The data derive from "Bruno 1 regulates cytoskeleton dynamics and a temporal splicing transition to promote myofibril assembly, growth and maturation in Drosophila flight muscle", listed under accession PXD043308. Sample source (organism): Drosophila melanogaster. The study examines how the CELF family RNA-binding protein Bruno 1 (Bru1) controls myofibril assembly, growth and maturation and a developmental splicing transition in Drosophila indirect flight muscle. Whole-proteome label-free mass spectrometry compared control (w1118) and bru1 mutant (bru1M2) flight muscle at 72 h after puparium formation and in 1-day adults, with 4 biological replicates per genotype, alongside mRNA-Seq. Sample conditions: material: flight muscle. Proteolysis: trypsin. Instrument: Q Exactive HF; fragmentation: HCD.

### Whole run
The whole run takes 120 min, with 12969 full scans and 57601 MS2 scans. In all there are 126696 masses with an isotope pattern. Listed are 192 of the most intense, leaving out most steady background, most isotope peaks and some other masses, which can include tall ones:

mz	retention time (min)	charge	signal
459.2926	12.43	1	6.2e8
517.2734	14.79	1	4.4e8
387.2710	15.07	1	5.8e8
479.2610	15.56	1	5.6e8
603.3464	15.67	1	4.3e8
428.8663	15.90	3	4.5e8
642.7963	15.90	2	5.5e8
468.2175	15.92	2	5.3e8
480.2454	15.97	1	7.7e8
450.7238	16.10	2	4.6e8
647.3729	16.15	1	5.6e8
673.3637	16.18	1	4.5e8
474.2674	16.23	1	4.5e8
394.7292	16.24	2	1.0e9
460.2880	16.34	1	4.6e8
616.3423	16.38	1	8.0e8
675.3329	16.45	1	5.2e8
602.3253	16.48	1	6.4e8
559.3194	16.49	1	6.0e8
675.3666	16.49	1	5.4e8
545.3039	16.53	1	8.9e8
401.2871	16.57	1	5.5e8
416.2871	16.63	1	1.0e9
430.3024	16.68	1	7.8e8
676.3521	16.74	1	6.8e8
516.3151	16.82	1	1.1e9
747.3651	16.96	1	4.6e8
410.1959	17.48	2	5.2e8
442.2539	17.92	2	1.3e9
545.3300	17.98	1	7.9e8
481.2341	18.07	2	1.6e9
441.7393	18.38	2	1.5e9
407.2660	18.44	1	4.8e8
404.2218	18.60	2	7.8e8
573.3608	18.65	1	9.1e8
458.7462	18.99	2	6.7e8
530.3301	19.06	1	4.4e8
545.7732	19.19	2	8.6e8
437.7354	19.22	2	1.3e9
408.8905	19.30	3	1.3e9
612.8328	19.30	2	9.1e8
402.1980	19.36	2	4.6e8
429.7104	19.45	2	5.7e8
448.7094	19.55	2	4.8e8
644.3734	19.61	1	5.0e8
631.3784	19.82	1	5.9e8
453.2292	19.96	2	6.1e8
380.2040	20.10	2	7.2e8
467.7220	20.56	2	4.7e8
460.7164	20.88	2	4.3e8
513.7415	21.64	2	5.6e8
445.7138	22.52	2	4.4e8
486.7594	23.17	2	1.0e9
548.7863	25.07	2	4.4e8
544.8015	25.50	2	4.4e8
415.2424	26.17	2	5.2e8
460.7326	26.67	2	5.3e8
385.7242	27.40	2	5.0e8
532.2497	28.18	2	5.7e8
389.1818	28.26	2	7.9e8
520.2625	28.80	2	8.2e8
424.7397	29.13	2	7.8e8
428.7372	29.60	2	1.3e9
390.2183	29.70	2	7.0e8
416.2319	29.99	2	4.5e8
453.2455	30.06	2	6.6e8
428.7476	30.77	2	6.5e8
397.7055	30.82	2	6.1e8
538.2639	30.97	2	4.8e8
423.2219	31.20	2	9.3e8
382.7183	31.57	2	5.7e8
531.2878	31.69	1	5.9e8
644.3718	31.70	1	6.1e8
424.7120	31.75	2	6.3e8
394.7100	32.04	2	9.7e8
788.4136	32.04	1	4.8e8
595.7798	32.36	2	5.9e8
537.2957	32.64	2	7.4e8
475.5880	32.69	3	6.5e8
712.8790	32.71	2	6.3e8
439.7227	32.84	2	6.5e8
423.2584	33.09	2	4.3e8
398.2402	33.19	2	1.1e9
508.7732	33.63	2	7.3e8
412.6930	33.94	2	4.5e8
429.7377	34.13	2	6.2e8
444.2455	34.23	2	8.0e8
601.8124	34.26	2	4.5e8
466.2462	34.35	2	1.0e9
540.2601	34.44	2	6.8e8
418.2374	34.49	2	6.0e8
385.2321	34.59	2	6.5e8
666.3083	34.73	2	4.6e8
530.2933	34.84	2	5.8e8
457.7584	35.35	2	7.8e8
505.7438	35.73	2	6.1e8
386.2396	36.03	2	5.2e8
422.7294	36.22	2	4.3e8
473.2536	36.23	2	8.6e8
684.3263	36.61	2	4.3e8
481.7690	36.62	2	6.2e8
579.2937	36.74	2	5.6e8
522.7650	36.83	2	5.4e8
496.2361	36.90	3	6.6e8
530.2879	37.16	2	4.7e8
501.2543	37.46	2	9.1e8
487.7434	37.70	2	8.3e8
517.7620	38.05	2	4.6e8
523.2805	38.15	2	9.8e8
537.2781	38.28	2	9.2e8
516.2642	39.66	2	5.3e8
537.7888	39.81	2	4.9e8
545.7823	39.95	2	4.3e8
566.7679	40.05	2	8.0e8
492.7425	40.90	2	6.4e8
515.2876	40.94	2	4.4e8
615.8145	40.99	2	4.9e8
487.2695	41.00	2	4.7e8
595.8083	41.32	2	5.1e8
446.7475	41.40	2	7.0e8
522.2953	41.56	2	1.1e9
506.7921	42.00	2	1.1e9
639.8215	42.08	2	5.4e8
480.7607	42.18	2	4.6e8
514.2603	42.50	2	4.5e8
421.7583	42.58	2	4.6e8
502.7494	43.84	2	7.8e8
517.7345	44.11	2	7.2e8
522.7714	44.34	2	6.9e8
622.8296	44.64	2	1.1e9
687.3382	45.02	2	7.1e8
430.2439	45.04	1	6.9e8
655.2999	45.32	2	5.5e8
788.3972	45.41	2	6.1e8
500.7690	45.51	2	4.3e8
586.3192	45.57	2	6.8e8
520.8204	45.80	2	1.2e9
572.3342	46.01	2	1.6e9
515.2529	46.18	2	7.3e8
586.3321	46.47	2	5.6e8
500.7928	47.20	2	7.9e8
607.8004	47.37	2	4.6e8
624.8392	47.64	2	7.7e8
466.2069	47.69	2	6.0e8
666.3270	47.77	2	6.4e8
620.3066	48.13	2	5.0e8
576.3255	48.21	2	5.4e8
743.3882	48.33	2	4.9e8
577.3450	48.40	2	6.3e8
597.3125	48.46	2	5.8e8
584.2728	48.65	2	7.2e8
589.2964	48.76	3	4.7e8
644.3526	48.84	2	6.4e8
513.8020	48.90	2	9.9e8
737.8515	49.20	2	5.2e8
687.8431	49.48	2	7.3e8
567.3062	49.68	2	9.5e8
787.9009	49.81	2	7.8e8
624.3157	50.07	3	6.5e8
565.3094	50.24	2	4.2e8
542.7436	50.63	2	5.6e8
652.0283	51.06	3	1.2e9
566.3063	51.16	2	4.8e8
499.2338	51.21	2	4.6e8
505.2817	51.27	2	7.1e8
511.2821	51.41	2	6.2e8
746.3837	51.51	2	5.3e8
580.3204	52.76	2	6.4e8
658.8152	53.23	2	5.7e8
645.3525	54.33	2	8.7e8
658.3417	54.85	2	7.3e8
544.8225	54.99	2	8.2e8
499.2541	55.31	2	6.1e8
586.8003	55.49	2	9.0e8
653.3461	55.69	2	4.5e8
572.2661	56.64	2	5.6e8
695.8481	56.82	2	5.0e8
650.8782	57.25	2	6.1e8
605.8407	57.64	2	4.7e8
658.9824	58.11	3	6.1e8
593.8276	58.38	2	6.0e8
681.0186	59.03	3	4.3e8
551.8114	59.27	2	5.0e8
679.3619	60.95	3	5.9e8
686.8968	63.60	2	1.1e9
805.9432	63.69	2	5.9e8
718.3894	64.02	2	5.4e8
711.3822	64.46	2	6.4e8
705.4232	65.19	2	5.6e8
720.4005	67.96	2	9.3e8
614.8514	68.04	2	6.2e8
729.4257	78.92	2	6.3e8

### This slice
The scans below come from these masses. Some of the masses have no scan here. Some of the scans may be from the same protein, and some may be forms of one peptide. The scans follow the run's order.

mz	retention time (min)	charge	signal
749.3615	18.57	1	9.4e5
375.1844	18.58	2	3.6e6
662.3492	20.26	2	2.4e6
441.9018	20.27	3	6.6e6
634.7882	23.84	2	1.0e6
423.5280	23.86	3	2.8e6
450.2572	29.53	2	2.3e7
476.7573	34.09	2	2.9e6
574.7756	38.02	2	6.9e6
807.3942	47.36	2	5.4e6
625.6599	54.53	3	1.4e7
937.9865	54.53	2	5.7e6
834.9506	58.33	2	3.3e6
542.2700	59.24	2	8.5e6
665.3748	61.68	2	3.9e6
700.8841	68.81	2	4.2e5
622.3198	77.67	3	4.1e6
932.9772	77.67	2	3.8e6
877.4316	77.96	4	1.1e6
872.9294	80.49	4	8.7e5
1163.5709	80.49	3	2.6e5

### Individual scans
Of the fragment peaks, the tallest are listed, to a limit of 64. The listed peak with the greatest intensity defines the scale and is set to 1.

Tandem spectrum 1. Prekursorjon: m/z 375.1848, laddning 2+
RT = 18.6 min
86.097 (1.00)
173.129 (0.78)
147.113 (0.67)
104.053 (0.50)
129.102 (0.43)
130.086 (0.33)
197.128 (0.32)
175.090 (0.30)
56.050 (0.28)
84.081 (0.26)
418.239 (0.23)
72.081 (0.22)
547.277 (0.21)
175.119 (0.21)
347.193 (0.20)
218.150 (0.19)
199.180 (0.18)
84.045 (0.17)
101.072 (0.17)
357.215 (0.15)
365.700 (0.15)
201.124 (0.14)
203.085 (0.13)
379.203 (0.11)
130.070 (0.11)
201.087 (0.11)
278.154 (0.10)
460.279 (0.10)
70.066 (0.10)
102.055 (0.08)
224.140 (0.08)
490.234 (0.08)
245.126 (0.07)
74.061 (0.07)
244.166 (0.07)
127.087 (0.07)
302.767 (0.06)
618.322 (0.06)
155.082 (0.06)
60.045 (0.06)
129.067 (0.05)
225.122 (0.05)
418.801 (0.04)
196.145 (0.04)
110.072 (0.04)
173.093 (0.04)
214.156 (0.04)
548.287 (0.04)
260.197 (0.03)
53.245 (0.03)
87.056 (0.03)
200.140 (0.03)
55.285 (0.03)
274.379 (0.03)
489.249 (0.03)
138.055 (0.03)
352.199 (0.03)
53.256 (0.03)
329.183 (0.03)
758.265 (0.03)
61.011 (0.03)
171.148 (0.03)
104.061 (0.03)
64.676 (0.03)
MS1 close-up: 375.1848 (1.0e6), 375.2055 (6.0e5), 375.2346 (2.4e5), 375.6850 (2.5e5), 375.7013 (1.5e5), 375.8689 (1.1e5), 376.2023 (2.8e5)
Assigned peaks:
60.045 S immonium
72.081 V immonium
84.045 E-H2O immonium
102.055 E immonium
104.053 M immonium
175.090 a2
175.119 y1
203.085 b2
245.126 y2-NH3
418.239 y4
547.277 y5
618.322 y6
Potential peptides:
#1 MAEGVSR, 90%

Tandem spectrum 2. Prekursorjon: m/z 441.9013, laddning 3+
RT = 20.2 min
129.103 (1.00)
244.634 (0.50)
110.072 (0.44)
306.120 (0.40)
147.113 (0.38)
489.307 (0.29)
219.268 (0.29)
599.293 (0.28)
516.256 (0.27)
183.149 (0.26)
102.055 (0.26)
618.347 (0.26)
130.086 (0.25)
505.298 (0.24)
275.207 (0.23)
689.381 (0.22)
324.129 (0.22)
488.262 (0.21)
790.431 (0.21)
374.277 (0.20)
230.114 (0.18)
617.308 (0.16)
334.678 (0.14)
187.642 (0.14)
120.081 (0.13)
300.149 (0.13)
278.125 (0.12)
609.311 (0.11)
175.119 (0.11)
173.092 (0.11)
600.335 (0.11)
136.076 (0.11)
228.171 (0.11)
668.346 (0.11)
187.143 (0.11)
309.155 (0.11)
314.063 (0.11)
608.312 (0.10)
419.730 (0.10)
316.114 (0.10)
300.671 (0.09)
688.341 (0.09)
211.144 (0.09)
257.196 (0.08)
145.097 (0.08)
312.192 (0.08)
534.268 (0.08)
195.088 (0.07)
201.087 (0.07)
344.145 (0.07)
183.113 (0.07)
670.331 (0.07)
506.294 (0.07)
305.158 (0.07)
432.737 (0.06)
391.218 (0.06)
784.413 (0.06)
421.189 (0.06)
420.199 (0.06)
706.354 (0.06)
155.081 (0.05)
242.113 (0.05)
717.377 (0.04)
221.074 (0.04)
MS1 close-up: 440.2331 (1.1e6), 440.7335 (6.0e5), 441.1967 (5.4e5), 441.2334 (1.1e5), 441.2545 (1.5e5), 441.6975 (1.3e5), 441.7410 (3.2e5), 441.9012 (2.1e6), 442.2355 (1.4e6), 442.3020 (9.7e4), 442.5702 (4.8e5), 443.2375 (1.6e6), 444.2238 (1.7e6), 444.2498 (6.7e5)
Assigned peaks:
102.055 a1
110.072 H immonium
129.103 y1-H2O
130.086 y1-NH3
145.097 internal-TA-CO
147.113 y1
155.081 internal-TA-H2O
173.092 internal-TA
183.149 internal-PI-CO
187.642 y3²⁺
195.088 internal-GH
201.087 internal-AE
211.144 internal-PI
228.171 internal-VK
257.196 y2-H2O
275.207 y2
300.671 y5-H2O²⁺
306.120 b3-H2O
309.155 b6-H2O²⁺
312.192 internal-PIT
316.114 internal-AED
324.129 b3
344.145 internal-EDV
374.277 y3
421.189 b4
489.307 y4
516.256 b5-H2O
534.268 b5
600.335 y5-H2O
617.308 b6-H2O
618.347 y5
688.341 b7-H2O
689.381 y6
706.354 b7
790.431 y7
Potential peptides:
#1 EGHPITAEDVKK, 99%

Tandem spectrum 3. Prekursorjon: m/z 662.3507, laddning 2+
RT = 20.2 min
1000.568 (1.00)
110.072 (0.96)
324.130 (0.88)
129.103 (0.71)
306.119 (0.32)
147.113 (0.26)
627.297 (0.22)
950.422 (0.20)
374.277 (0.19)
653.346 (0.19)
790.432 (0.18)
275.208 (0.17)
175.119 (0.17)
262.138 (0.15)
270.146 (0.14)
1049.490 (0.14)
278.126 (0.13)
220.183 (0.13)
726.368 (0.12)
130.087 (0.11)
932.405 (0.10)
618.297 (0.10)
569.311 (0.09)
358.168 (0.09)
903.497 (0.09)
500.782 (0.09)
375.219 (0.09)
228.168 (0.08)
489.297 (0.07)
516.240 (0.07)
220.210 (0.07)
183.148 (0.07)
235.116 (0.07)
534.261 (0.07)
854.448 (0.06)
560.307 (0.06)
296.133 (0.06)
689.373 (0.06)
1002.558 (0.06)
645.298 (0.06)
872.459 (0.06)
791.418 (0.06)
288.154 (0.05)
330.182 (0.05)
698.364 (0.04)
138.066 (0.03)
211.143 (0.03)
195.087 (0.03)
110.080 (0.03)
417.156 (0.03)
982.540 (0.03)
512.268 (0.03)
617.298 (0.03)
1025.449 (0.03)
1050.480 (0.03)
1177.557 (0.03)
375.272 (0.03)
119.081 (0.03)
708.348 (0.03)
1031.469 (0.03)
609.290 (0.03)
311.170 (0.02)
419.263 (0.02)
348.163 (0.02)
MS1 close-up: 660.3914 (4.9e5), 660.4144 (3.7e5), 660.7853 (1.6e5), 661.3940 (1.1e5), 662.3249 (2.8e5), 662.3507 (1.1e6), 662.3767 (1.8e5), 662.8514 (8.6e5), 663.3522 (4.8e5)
The same neutral mass as scan 2, at another charge and at about the same time. Shared peaks include that scan's b3, b5, y1, y2, y3, y4, y6 and y7.
Assigned peaks:
110.072 H immonium
129.103 y1-H2O
130.087 y1-NH3
147.113 y1
183.148 internal-PI-CO
195.087 internal-GH
211.143 internal-PI
228.168 internal-VK
275.208 y2
296.133 a3
306.119 b3-H2O
324.130 b3
374.277 y3
489.297 y4
500.782 y9²⁺
512.268 internal-PITAE
516.240 b10-H2O²⁺
534.261 b5
560.307 y10-H2O²⁺
569.311 y10²⁺
617.298 b6-H2O
627.297 internal-PITAED
653.346 parent-H2O²⁺
689.373 y6
790.432 y7
932.405 b9-H2O
950.422 b9
982.540 y9-H2O
1000.568 y9
1031.469 b10-H2O
1049.490 b10
Potential peptides:
#1 EGHPITAEDVKK, 99%

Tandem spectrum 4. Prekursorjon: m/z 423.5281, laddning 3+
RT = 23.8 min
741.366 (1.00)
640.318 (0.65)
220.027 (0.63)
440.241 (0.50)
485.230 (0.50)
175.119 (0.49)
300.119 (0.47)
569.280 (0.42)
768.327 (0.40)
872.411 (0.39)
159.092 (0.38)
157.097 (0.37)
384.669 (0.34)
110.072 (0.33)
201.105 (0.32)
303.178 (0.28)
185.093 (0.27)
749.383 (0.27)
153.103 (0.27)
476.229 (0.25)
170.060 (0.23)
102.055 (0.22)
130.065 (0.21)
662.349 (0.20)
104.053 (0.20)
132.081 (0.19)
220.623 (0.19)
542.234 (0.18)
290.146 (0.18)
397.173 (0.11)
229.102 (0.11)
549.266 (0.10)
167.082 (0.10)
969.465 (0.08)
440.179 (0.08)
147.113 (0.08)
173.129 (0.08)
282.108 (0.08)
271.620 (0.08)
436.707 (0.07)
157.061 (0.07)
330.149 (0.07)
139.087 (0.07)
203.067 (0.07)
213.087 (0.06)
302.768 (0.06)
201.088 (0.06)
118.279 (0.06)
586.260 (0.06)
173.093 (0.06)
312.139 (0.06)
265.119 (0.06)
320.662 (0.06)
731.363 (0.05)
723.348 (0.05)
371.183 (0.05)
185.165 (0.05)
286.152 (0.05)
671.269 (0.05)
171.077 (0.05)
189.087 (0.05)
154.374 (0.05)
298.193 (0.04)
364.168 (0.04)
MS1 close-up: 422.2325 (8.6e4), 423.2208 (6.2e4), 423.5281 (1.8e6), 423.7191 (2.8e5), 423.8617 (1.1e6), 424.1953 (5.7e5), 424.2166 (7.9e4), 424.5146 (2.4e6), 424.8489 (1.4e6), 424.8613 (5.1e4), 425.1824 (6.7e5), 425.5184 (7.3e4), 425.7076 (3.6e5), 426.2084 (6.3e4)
Assigned peaks:
102.055 E immonium
104.053 M immonium
110.072 H immonium
157.097 a2
167.082 b2-H2O
173.093 internal-TA
175.119 y1
185.093 b2
201.088 internal-AE
201.105 internal-PM-CO
203.067 internal-SD
213.087 internal-DP
220.623 y3²⁺
229.102 internal-PM
282.108 b3-H2O
286.152 y2-NH3
300.119 b3
303.178 y2
312.139 internal-PMT-H2O
320.662 y5²⁺
330.149 internal-PMT
371.183 y6²⁺
397.173 b4
436.707 y7²⁺
440.241 y3
476.229 y8-H2O²⁺
485.230 y8²⁺
569.280 y4
586.260 y10²⁺
640.318 y5
723.348 y6-H2O
741.366 y6
872.411 y7
969.465 y8
Potential peptides:
#1 PSDPMTAEHQR, 90%

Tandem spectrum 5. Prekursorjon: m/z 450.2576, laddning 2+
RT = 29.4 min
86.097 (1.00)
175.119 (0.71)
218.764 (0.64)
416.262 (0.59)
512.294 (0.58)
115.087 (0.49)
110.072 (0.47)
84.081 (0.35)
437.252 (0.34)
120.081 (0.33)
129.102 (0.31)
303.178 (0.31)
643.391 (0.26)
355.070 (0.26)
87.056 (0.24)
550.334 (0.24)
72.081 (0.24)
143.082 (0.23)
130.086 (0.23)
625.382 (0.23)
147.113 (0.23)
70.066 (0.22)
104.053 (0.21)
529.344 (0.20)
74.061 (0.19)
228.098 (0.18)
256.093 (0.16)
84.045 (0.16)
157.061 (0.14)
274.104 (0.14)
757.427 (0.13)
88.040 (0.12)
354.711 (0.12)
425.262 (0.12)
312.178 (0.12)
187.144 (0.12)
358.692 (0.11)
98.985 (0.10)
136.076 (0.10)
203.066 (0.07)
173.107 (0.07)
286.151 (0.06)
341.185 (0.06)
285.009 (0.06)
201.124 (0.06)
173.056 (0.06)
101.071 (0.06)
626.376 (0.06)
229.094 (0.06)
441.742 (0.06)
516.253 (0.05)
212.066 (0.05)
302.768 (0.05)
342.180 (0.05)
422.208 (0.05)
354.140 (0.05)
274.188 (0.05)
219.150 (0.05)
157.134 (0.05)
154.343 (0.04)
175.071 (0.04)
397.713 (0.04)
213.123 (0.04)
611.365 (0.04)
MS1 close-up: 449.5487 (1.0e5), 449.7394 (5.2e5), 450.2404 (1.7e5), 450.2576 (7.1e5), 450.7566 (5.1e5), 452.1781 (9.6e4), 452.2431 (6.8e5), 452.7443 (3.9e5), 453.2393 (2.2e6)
Assigned peaks:
84.045 Q-NH3 immonium
86.097 L/I immonium
87.056 N immonium
101.071 Q immonium
115.087 a2
143.082 b2
175.119 y1
286.151 y2-NH3
303.178 y2
342.180 internal-NNL
354.140 b4-NH3
416.262 y3
441.742 parent-NH3²⁺
529.344 y4
643.391 y5
757.427 y6
Potential peptides:
#1 AANNLIQR, 99%
Looks chimeric with: DGTLSIHR, 2+, precursor 449.74. Ions: b2 173.056, b3 274.104, y2 312.178, y3 425.262, y4 512.294, y5 625.382

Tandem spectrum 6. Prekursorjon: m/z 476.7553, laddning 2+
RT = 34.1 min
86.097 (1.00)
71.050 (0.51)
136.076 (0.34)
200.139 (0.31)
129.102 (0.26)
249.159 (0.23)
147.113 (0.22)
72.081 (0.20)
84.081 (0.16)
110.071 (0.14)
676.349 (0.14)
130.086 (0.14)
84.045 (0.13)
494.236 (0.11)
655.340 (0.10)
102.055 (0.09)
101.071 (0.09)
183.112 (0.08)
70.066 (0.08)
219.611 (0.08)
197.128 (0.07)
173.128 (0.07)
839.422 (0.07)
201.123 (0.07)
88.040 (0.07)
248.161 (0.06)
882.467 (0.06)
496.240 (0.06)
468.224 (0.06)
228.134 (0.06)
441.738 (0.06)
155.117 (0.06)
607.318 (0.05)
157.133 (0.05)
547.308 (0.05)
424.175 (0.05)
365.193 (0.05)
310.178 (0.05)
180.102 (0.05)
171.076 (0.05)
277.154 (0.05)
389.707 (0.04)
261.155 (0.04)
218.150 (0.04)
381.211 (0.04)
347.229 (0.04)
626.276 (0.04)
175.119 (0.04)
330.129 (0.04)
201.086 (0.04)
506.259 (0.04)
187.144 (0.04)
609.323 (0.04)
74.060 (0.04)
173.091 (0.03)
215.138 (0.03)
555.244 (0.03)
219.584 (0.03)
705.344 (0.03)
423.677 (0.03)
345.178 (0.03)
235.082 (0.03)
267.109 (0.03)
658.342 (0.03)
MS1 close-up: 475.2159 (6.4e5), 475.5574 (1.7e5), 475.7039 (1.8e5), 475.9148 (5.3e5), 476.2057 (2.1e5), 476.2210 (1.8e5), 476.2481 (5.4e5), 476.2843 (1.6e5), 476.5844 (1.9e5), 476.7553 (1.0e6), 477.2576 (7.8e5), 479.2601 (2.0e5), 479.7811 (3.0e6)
Assigned peaks:
72.081 V immonium
74.060 T immonium
84.045 E-H2O immonium
84.081 K-NH3 immonium
86.097 L/I immonium
102.055 E immonium
129.102 y1-H2O
130.086 y1-NH3
136.076 Y immonium
147.113 y1
173.091 internal-EA-CO
173.128 internal-VT-CO
183.112 internal-VT-H2O
201.086 internal-EA
201.123 internal-VT
248.161 y2
249.159 a2
277.154 b2
330.129 internal-EAE
347.229 y3
547.308 y5
658.342 y6-H2O
676.349 y6
705.344 b6
839.422 y7
Potential peptides:
#1 LYEAEVTK, 99%

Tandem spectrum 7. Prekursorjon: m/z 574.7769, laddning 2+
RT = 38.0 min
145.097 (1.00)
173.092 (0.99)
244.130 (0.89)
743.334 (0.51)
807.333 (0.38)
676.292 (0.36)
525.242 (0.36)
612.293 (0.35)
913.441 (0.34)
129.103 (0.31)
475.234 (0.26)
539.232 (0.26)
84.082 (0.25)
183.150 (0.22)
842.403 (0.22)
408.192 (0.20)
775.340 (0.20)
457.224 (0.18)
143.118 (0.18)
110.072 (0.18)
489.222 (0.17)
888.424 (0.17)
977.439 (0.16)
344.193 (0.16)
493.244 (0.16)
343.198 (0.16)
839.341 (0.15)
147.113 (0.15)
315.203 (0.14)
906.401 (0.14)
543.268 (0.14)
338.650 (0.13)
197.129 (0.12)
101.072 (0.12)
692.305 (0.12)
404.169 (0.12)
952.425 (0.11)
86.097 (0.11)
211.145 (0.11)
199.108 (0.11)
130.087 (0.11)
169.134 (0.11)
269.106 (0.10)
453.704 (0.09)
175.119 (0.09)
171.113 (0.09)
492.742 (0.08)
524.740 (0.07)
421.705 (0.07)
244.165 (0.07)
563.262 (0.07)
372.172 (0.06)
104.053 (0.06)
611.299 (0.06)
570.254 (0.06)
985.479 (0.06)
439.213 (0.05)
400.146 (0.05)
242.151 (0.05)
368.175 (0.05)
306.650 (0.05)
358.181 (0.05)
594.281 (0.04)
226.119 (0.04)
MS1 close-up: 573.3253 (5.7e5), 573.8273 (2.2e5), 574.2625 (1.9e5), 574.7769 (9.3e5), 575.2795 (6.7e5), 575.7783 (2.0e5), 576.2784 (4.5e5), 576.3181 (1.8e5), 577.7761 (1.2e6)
Assigned peaks:
86.097 L/I immonium
104.053 M immonium
169.134 a2
175.119 y1
197.129 b2
493.244 y8-CH4SO²⁺
525.242 y8²⁺
563.262 y4
692.305 y5
775.340 y6-CH4SO
839.341 y6
888.424 y7-CH4SO
952.425 y7
985.479 y8-CH4SO
Potential peptides:
#1 VPLM(+15.99)EC(+57.02)VER, 90%

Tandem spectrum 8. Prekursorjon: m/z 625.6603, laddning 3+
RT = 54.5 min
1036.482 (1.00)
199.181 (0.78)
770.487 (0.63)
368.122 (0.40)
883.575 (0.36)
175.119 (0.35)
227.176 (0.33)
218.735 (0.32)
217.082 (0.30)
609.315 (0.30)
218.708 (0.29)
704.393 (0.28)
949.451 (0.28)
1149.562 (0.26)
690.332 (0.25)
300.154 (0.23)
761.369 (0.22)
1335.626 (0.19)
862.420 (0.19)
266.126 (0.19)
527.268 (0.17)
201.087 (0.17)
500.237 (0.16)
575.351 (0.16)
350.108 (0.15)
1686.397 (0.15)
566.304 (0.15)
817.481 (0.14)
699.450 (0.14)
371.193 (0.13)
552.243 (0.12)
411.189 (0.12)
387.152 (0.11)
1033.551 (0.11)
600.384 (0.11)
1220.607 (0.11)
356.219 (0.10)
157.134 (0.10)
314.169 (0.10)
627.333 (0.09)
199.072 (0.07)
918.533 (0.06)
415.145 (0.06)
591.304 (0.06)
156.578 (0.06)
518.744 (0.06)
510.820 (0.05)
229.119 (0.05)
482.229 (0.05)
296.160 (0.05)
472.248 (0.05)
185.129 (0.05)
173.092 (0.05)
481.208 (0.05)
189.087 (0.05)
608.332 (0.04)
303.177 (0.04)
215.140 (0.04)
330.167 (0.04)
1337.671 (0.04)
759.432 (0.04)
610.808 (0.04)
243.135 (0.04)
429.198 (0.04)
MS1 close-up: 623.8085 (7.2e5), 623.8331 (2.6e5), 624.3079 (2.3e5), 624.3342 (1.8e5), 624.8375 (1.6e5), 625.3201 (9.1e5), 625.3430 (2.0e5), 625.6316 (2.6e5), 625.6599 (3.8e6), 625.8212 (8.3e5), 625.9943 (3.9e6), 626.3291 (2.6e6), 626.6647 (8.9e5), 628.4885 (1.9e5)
Assigned peaks:
157.134 internal-AI-CO
173.092 internal-TA
175.119 y1
185.129 internal-AI
189.087 internal-ST
199.181 a2
201.087 internal-EA
215.140 internal-IE-CO
227.176 b2
229.119 internal-ID
243.135 internal-IE
266.126 internal-HQ
296.160 internal-IEA-H2O
300.154 internal-AID
303.177 y2
314.169 internal-IEA
356.219 b3
371.193 internal-AIDA
429.198 internal-EAID
518.744 y9²⁺
527.268 y4
610.808 y11²⁺
690.332 y5
761.369 y6
862.420 y7
949.451 y8
1036.482 y9
1149.562 y10
1220.607 y11
1335.626 y12
Potential peptides:
#1 IIEAIDAISSTAYSHQR, 99%
Looks chimeric with: DTDTLESLSLR, 2+, precursor 625.32. Ions: b2 217.082, y5 575.351, y6 704.393, y7 817.481, y9 1033.551

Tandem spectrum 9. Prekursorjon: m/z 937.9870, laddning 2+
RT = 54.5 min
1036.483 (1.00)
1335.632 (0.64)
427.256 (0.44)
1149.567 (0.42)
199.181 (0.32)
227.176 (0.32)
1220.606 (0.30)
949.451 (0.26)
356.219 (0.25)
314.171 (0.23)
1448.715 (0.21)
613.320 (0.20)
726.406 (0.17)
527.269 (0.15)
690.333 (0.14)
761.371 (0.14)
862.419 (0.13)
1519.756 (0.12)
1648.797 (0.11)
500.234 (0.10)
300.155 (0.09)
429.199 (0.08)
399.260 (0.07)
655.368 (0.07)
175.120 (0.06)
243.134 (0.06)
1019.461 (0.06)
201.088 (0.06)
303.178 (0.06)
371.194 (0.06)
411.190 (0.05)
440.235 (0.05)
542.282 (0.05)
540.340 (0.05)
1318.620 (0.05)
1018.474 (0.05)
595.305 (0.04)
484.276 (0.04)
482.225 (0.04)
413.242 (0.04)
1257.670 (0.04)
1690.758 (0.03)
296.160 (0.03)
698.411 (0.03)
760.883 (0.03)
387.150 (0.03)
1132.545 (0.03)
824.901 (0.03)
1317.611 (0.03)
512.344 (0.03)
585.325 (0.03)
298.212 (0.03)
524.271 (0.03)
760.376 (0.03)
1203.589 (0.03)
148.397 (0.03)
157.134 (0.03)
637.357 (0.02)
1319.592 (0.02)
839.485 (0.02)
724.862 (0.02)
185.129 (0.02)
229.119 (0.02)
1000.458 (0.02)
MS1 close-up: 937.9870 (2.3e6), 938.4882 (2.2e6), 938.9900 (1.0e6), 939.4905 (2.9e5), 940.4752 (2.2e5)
The same neutral mass as scan 8, at another charge and at about the same time. The peaks in common include that scan's y5, y6, y7, y8, y9, y10, y11 and y12.
Assigned peaks:
157.134 internal-AI-CO
175.120 y1
185.129 internal-AI
199.181 a2
201.088 internal-EA
227.176 b2
229.119 internal-ID
243.134 internal-IE
296.160 internal-IEA-H2O
300.155 internal-AID
303.178 y2
314.171 internal-IEA
356.219 b3
371.194 internal-AIDA
399.260 a4
413.242 internal-IDAI
427.256 b4
429.199 internal-EAID
440.235 y3
512.344 a5
527.269 y4
540.340 b5
637.357 b6-H2O
655.368 b6
690.333 y5
698.411 a7
724.862 y13²⁺
726.406 b7
760.376 y14²⁺
760.883 y14²⁺ isotope
761.371 y6
824.901 y15²⁺
839.485 b8
862.419 y7
949.451 y8
1018.474 y9-H2O
1019.461 y9-NH3
1036.483 y9
1132.545 y10-NH3
1149.567 y10
1220.606 y11
1317.611 y12-H2O
1318.620 y12-H2O isotope
1335.632 y12
1448.715 y13
1519.756 y14
1648.797 y15
Potential peptides:
#1 IIEAIDAISSTAYSHQR, 99%

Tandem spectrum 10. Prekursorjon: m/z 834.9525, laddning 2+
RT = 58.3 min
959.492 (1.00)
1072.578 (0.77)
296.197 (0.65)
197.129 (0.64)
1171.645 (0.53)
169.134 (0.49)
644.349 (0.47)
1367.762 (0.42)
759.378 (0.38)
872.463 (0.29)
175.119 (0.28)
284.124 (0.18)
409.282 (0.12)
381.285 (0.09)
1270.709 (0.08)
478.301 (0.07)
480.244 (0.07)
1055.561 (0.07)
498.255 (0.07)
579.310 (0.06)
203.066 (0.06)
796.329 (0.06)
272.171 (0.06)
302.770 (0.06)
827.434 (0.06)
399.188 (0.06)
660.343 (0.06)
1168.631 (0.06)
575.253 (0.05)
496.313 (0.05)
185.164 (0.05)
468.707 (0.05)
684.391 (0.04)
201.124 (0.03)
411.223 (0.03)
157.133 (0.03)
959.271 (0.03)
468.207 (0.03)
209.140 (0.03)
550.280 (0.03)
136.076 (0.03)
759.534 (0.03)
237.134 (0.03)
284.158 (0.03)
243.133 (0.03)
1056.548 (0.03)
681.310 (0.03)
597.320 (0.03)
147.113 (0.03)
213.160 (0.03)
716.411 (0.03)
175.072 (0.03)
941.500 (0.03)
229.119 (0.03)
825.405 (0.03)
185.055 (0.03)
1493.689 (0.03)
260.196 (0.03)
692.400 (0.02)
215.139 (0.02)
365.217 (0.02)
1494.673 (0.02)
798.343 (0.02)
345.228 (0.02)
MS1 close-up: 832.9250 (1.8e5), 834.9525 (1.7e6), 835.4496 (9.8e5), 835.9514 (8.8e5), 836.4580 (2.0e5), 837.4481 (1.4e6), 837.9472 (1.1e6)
Assigned peaks:
169.134 internal-VP-CO
175.072 a2
175.119 y1
185.055 b2-H2O
185.164 internal-VI-CO
197.129 internal-VP
201.124 internal-IS
203.066 b2
213.160 internal-VI
229.119 internal-LD
284.124 b3-H2O
296.197 internal-VPV
345.228 y3
399.188 b4
409.282 internal-PVVI
480.244 y9²⁺
496.313 internal-PVVIS
498.255 b5
579.310 b6-H2O
597.320 b6
644.349 y6
684.391 y13²⁺
692.400 b7-H2O
759.378 y7
872.463 y8
959.492 y9
1055.561 y10-NH3
1072.578 y10
1171.645 y11
1270.709 y12
1367.762 y13
Potential peptides:
#1 DSVPVVISLDGNQAVR, 99%

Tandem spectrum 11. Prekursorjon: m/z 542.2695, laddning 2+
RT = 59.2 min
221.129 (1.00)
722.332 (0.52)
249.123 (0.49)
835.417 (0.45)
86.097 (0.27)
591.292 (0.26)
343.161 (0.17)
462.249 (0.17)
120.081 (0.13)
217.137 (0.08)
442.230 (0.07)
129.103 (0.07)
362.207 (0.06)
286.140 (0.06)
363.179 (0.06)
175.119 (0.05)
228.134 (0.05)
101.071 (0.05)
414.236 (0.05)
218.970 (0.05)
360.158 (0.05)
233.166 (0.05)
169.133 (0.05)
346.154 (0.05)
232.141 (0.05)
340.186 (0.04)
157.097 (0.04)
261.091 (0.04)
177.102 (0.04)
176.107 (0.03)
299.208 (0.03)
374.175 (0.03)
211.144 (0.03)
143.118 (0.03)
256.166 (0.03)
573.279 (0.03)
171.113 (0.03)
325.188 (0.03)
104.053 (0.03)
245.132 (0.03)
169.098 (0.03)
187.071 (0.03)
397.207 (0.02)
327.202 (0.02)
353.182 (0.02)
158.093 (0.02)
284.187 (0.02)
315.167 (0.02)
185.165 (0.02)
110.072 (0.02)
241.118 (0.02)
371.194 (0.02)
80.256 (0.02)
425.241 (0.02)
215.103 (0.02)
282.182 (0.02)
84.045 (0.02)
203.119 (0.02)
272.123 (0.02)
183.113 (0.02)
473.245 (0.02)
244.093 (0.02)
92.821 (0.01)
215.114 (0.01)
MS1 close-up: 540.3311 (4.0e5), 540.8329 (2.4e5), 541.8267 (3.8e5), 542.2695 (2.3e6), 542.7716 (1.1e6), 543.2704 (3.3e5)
Assigned peaks:
84.045 E-H2O immonium
86.097 L/I immonium
104.053 M immonium
120.081 F immonium
158.093 y1-NH3
175.119 y1
215.114 y2-NH3
217.137 internal-IM-CO
221.129 a2
232.141 y2
245.132 internal-IM
249.123 b2
261.091 internal-ME
346.154 y3-NH3
360.158 internal-MEV
362.207 b3
363.179 y3
374.175 internal-IME
462.249 y4
473.245 internal-IMEV
573.279 y5-H2O
591.292 y5
722.332 y6
835.417 y7
Potential peptides:
#1 TFIMEVMGR, 99%

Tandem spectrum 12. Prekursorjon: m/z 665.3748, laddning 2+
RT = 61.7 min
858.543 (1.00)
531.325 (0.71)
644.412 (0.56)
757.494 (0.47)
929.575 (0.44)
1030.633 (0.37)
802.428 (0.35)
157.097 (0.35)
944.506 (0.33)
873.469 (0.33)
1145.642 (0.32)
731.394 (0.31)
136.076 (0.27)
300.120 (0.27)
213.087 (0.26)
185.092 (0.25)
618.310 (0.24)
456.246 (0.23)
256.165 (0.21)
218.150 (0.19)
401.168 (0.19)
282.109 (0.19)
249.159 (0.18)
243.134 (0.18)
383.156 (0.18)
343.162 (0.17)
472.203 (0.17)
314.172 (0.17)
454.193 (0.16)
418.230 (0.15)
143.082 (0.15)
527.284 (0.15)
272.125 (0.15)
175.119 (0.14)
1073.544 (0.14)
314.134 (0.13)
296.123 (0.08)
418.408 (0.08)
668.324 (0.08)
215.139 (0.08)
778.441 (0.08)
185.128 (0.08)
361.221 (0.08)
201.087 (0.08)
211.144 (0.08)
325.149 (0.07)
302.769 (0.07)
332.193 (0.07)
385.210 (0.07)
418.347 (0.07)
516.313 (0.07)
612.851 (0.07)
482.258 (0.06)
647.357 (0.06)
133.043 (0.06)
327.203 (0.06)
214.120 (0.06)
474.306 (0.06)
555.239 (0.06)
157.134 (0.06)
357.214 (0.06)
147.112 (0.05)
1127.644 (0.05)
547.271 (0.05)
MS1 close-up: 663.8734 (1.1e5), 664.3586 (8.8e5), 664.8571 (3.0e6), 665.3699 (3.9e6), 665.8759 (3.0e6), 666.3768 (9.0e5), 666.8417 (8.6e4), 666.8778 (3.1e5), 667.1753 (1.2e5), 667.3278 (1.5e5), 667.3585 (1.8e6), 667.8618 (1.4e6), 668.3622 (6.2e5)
Assigned peaks:
157.097 a2
175.119 y1
185.092 b2
213.087 internal-PD
215.139 internal-TL
272.125 a3
282.109 b3-H2O
296.123 internal-PDT-H2O
300.120 b3
314.134 internal-PDT
357.214 internal-GIVS
361.221 y3
383.156 b4-H2O
401.168 b4
454.193 b5-H2O
472.203 b5
474.306 y4
531.325 y5
555.239 b6-H2O
612.851 y12-H2O²⁺
644.412 y6
668.324 b7-H2O
757.494 y7
858.543 y8
929.575 y9
1030.633 y10
1127.644 y11-H2O
1145.642 y11
Potential peptides:
#1 SPDTATLLGIVSR, 99%
Looks chimeric with: AALEAAAIAEAEAK, 2+, precursor 664.86. Ions: b2 143.082, y1 147.112, y2 218.150, b3 256.165, b4 385.210, y4 418.230, b5 456.246, b6 527.284, y5 547.271, y6 618.310, y7 731.394, y8 802.428, y9 873.469, y10 944.506, y11 1073.544

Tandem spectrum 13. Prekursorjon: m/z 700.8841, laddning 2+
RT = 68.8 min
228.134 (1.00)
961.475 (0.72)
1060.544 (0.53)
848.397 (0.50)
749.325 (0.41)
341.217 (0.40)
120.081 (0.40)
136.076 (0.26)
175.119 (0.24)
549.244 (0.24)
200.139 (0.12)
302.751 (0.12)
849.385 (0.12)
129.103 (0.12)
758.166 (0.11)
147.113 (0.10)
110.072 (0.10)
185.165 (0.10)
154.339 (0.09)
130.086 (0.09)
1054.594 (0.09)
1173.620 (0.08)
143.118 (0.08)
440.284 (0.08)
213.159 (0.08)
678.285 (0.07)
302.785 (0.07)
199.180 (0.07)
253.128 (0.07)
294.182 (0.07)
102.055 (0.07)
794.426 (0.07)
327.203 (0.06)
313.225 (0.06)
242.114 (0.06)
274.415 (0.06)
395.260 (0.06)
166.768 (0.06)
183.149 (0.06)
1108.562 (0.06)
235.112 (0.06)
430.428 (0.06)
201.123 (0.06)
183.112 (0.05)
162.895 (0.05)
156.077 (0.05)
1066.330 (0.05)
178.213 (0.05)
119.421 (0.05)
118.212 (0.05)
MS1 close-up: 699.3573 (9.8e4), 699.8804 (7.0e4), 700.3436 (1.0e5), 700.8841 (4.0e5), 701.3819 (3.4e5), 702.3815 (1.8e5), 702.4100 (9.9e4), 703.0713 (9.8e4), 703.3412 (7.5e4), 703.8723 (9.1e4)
Assigned peaks:
102.055 E immonium
175.119 y1
185.165 internal-IV-CO
200.139 a2
213.159 internal-IV
228.134 b2
313.225 a3
327.203 internal-NIV
341.217 b3
440.284 b4
549.244 y5
678.285 y6
749.325 y7
848.397 y8
961.475 y9
1060.544 y10
1173.620 y11
Potential peptides:
#1 LNIVIVAEGAMDR, 99%

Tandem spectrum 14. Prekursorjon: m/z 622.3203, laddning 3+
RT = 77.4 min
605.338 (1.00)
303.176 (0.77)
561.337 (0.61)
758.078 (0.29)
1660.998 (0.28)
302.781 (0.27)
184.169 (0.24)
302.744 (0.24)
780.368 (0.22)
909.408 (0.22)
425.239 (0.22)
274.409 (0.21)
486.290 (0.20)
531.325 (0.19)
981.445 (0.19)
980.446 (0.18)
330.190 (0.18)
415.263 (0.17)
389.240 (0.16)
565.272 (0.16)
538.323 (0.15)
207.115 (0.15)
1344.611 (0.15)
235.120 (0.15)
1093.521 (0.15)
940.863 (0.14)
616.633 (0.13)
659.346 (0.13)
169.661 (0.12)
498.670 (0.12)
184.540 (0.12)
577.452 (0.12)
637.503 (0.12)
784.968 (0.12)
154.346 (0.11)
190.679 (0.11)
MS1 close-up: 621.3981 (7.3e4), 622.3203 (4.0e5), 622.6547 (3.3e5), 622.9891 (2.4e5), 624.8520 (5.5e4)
Assigned peaks:
207.115 a2
303.176 y2
425.239 internal-PLVD
538.323 internal-PLVDL
565.272 y4
616.633 parent-NH3³⁺
659.346 b6
780.368 y6
909.408 y7
980.446 y8
981.445 y8 isotope
1093.521 y9
Potential peptides:
#1 FSPLVDLIAETNFDQR, 90%

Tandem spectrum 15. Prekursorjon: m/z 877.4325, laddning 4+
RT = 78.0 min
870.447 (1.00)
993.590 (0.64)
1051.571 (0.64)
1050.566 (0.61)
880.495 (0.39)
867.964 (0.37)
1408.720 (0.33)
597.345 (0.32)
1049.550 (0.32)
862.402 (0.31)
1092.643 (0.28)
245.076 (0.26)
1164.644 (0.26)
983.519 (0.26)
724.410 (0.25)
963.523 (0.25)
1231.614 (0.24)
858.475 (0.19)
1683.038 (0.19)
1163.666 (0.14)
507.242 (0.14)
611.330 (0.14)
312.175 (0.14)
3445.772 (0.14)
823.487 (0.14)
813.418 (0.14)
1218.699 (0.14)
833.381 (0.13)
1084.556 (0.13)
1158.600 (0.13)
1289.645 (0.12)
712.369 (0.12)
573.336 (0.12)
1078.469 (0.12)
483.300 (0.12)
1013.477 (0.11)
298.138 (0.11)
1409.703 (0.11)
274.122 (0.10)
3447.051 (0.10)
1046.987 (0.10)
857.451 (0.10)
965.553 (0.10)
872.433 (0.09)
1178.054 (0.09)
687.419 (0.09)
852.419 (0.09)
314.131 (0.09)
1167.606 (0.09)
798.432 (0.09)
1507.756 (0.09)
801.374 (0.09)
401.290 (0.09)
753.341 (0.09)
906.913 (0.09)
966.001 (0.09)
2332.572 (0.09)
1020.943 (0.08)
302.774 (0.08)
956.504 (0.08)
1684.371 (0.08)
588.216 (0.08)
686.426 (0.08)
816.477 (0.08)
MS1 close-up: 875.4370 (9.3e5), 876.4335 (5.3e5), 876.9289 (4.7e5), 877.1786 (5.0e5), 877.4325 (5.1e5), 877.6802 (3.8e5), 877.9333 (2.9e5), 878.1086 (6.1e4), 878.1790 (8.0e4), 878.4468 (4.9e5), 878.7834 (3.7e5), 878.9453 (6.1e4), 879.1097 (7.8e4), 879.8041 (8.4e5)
Assigned peaks:
312.175 y2
597.345 y5
611.330 b5
712.369 y6
724.410 b6
813.418 y7
823.487 b7
852.419 y8-H2O
870.447 y8
872.433 parent-H2O⁴⁺
880.495 b8
983.519 y9
993.590 b9
1020.943 y18²⁺
1078.469 y19²⁺
1084.556 y10
1092.643 b10
1167.606 y11-CH4SO
1218.699 b12-H2O
1231.614 y11
Potential peptides:
#1 FNVLHIVGLVGSIDNDFC(+57.02)GTDM(+15.99)TIGTDTALHR at M+2, 99%

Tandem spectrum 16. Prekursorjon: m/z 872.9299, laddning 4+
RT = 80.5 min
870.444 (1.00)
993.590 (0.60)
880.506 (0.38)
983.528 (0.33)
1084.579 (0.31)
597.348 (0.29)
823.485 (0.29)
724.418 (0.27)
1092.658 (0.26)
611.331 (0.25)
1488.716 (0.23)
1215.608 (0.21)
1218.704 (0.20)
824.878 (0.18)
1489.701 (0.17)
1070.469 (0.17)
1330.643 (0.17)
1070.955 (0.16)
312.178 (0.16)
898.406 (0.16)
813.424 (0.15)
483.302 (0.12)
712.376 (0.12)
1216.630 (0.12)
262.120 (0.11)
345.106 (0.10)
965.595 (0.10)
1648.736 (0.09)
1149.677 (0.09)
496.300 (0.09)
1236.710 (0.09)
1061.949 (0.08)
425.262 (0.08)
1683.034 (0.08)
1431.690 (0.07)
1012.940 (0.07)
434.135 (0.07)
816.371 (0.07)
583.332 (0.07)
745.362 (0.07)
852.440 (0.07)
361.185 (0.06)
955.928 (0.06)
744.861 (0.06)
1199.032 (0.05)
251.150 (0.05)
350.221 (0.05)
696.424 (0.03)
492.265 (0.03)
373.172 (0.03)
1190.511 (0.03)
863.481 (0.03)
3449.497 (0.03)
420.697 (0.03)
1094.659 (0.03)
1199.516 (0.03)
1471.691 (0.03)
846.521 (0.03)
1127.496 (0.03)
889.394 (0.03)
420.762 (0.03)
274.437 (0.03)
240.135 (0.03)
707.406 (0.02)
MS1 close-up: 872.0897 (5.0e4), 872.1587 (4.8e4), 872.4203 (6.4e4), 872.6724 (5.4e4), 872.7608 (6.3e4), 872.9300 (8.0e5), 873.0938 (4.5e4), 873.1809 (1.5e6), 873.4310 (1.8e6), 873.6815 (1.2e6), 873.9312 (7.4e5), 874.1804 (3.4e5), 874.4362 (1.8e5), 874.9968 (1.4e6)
Assigned peaks:
251.150 internal-LH
262.120 b2
312.178 y2
345.106 internal-DND
350.221 internal-VLH
361.185 b3
373.172 internal-GSID
425.262 y3
434.135 internal-C(+57.02)GTD
492.265 y9²⁺
496.300 y4
583.332 a5
597.348 y5
611.331 b5
696.424 a6
712.376 y6
724.418 b6
744.861 y14²⁺
745.362 y14²⁺ isotope
813.424 y7
816.371 y15-NH3²⁺
823.485 b7
824.878 y15²⁺
852.440 y8-H2O
863.481 b8-NH3
870.444 y8
880.506 b8
898.406 y16²⁺
955.928 y17²⁺
965.595 a9
983.528 y9
993.590 b9
1012.940 y18²⁺
1061.949 y19-NH3²⁺
1070.469 y19²⁺
1084.579 y10
1092.658 b10
1149.677 b11
1190.511 y22-NH3²⁺
1199.032 y22²⁺
1215.608 y11
1218.704 b12-H2O
1236.710 b12
1330.643 y12
1431.690 y13
1471.691 y14-NH3
1488.716 y14
1648.736 y15
Potential peptides:
#1 FNVLHIVGLVGSIDNDFC(+57.02)GTDMTIGTDTALHR, 99%

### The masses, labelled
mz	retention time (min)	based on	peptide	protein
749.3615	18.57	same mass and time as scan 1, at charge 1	MAEGVSR	Pfk
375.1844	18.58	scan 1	MAEGVSR	Pfk
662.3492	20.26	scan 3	EGHPITAEDVKK	Pfk
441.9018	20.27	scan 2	EGHPITAEDVKK	Pfk
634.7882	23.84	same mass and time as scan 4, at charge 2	PSDPMTAEHQR	Bent, isoform I (L0MN91)
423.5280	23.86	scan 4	PSDPMTAEHQR	Bent, isoform I (L0MN91)
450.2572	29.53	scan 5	AANNLIQR	Pfk
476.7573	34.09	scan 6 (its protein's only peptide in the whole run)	LYEAEVTK	Gcst (rests on one peptide)
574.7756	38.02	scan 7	VPLM(+15.99)EC(+57.02)VER	Pfk
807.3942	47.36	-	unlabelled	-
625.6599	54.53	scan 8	IIEAIDAISSTAYSHQR	Pfk
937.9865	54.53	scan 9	IIEAIDAISSTAYSHQR	Pfk
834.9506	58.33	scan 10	DSVPVVISLDGNQAVR	Pfk
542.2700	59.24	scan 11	TFIMEVMGR	Pfk
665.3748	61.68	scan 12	SPDTATLLGIVSR	Pfk
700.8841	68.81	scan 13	LNIVIVAEGAMDR	Pfk
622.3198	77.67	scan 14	FSPLVDLIAETNFDQR	Pfk
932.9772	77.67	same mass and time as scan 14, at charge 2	FSPLVDLIAETNFDQR	Pfk
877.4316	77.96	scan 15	FNVLHIVGLVGSIDNDFC(+57.02)GTDM(+15.99)TIGTDTALHR at M+2	Pfk
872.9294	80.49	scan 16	FNVLHIVGLVGSIDNDFC(+57.02)GTDMTIGTDTALHR	Pfk
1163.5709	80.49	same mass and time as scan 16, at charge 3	FNVLHIVGLVGSIDNDFC(+57.02)GTDMTIGTDTALHR	Pfk

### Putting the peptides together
- Scans 1, 2, 3, 5, 7, 8, 9, 10, 11, 12, 13, 14, 15 and 16: 11 peptides of ATP-dependent 6-phosphofructokinase (Pfk, P52034). These scans cover residues 103-110, 155-212, 259-283, 332-356, 625-631, 714-726 and 730-745 of its 788 residues.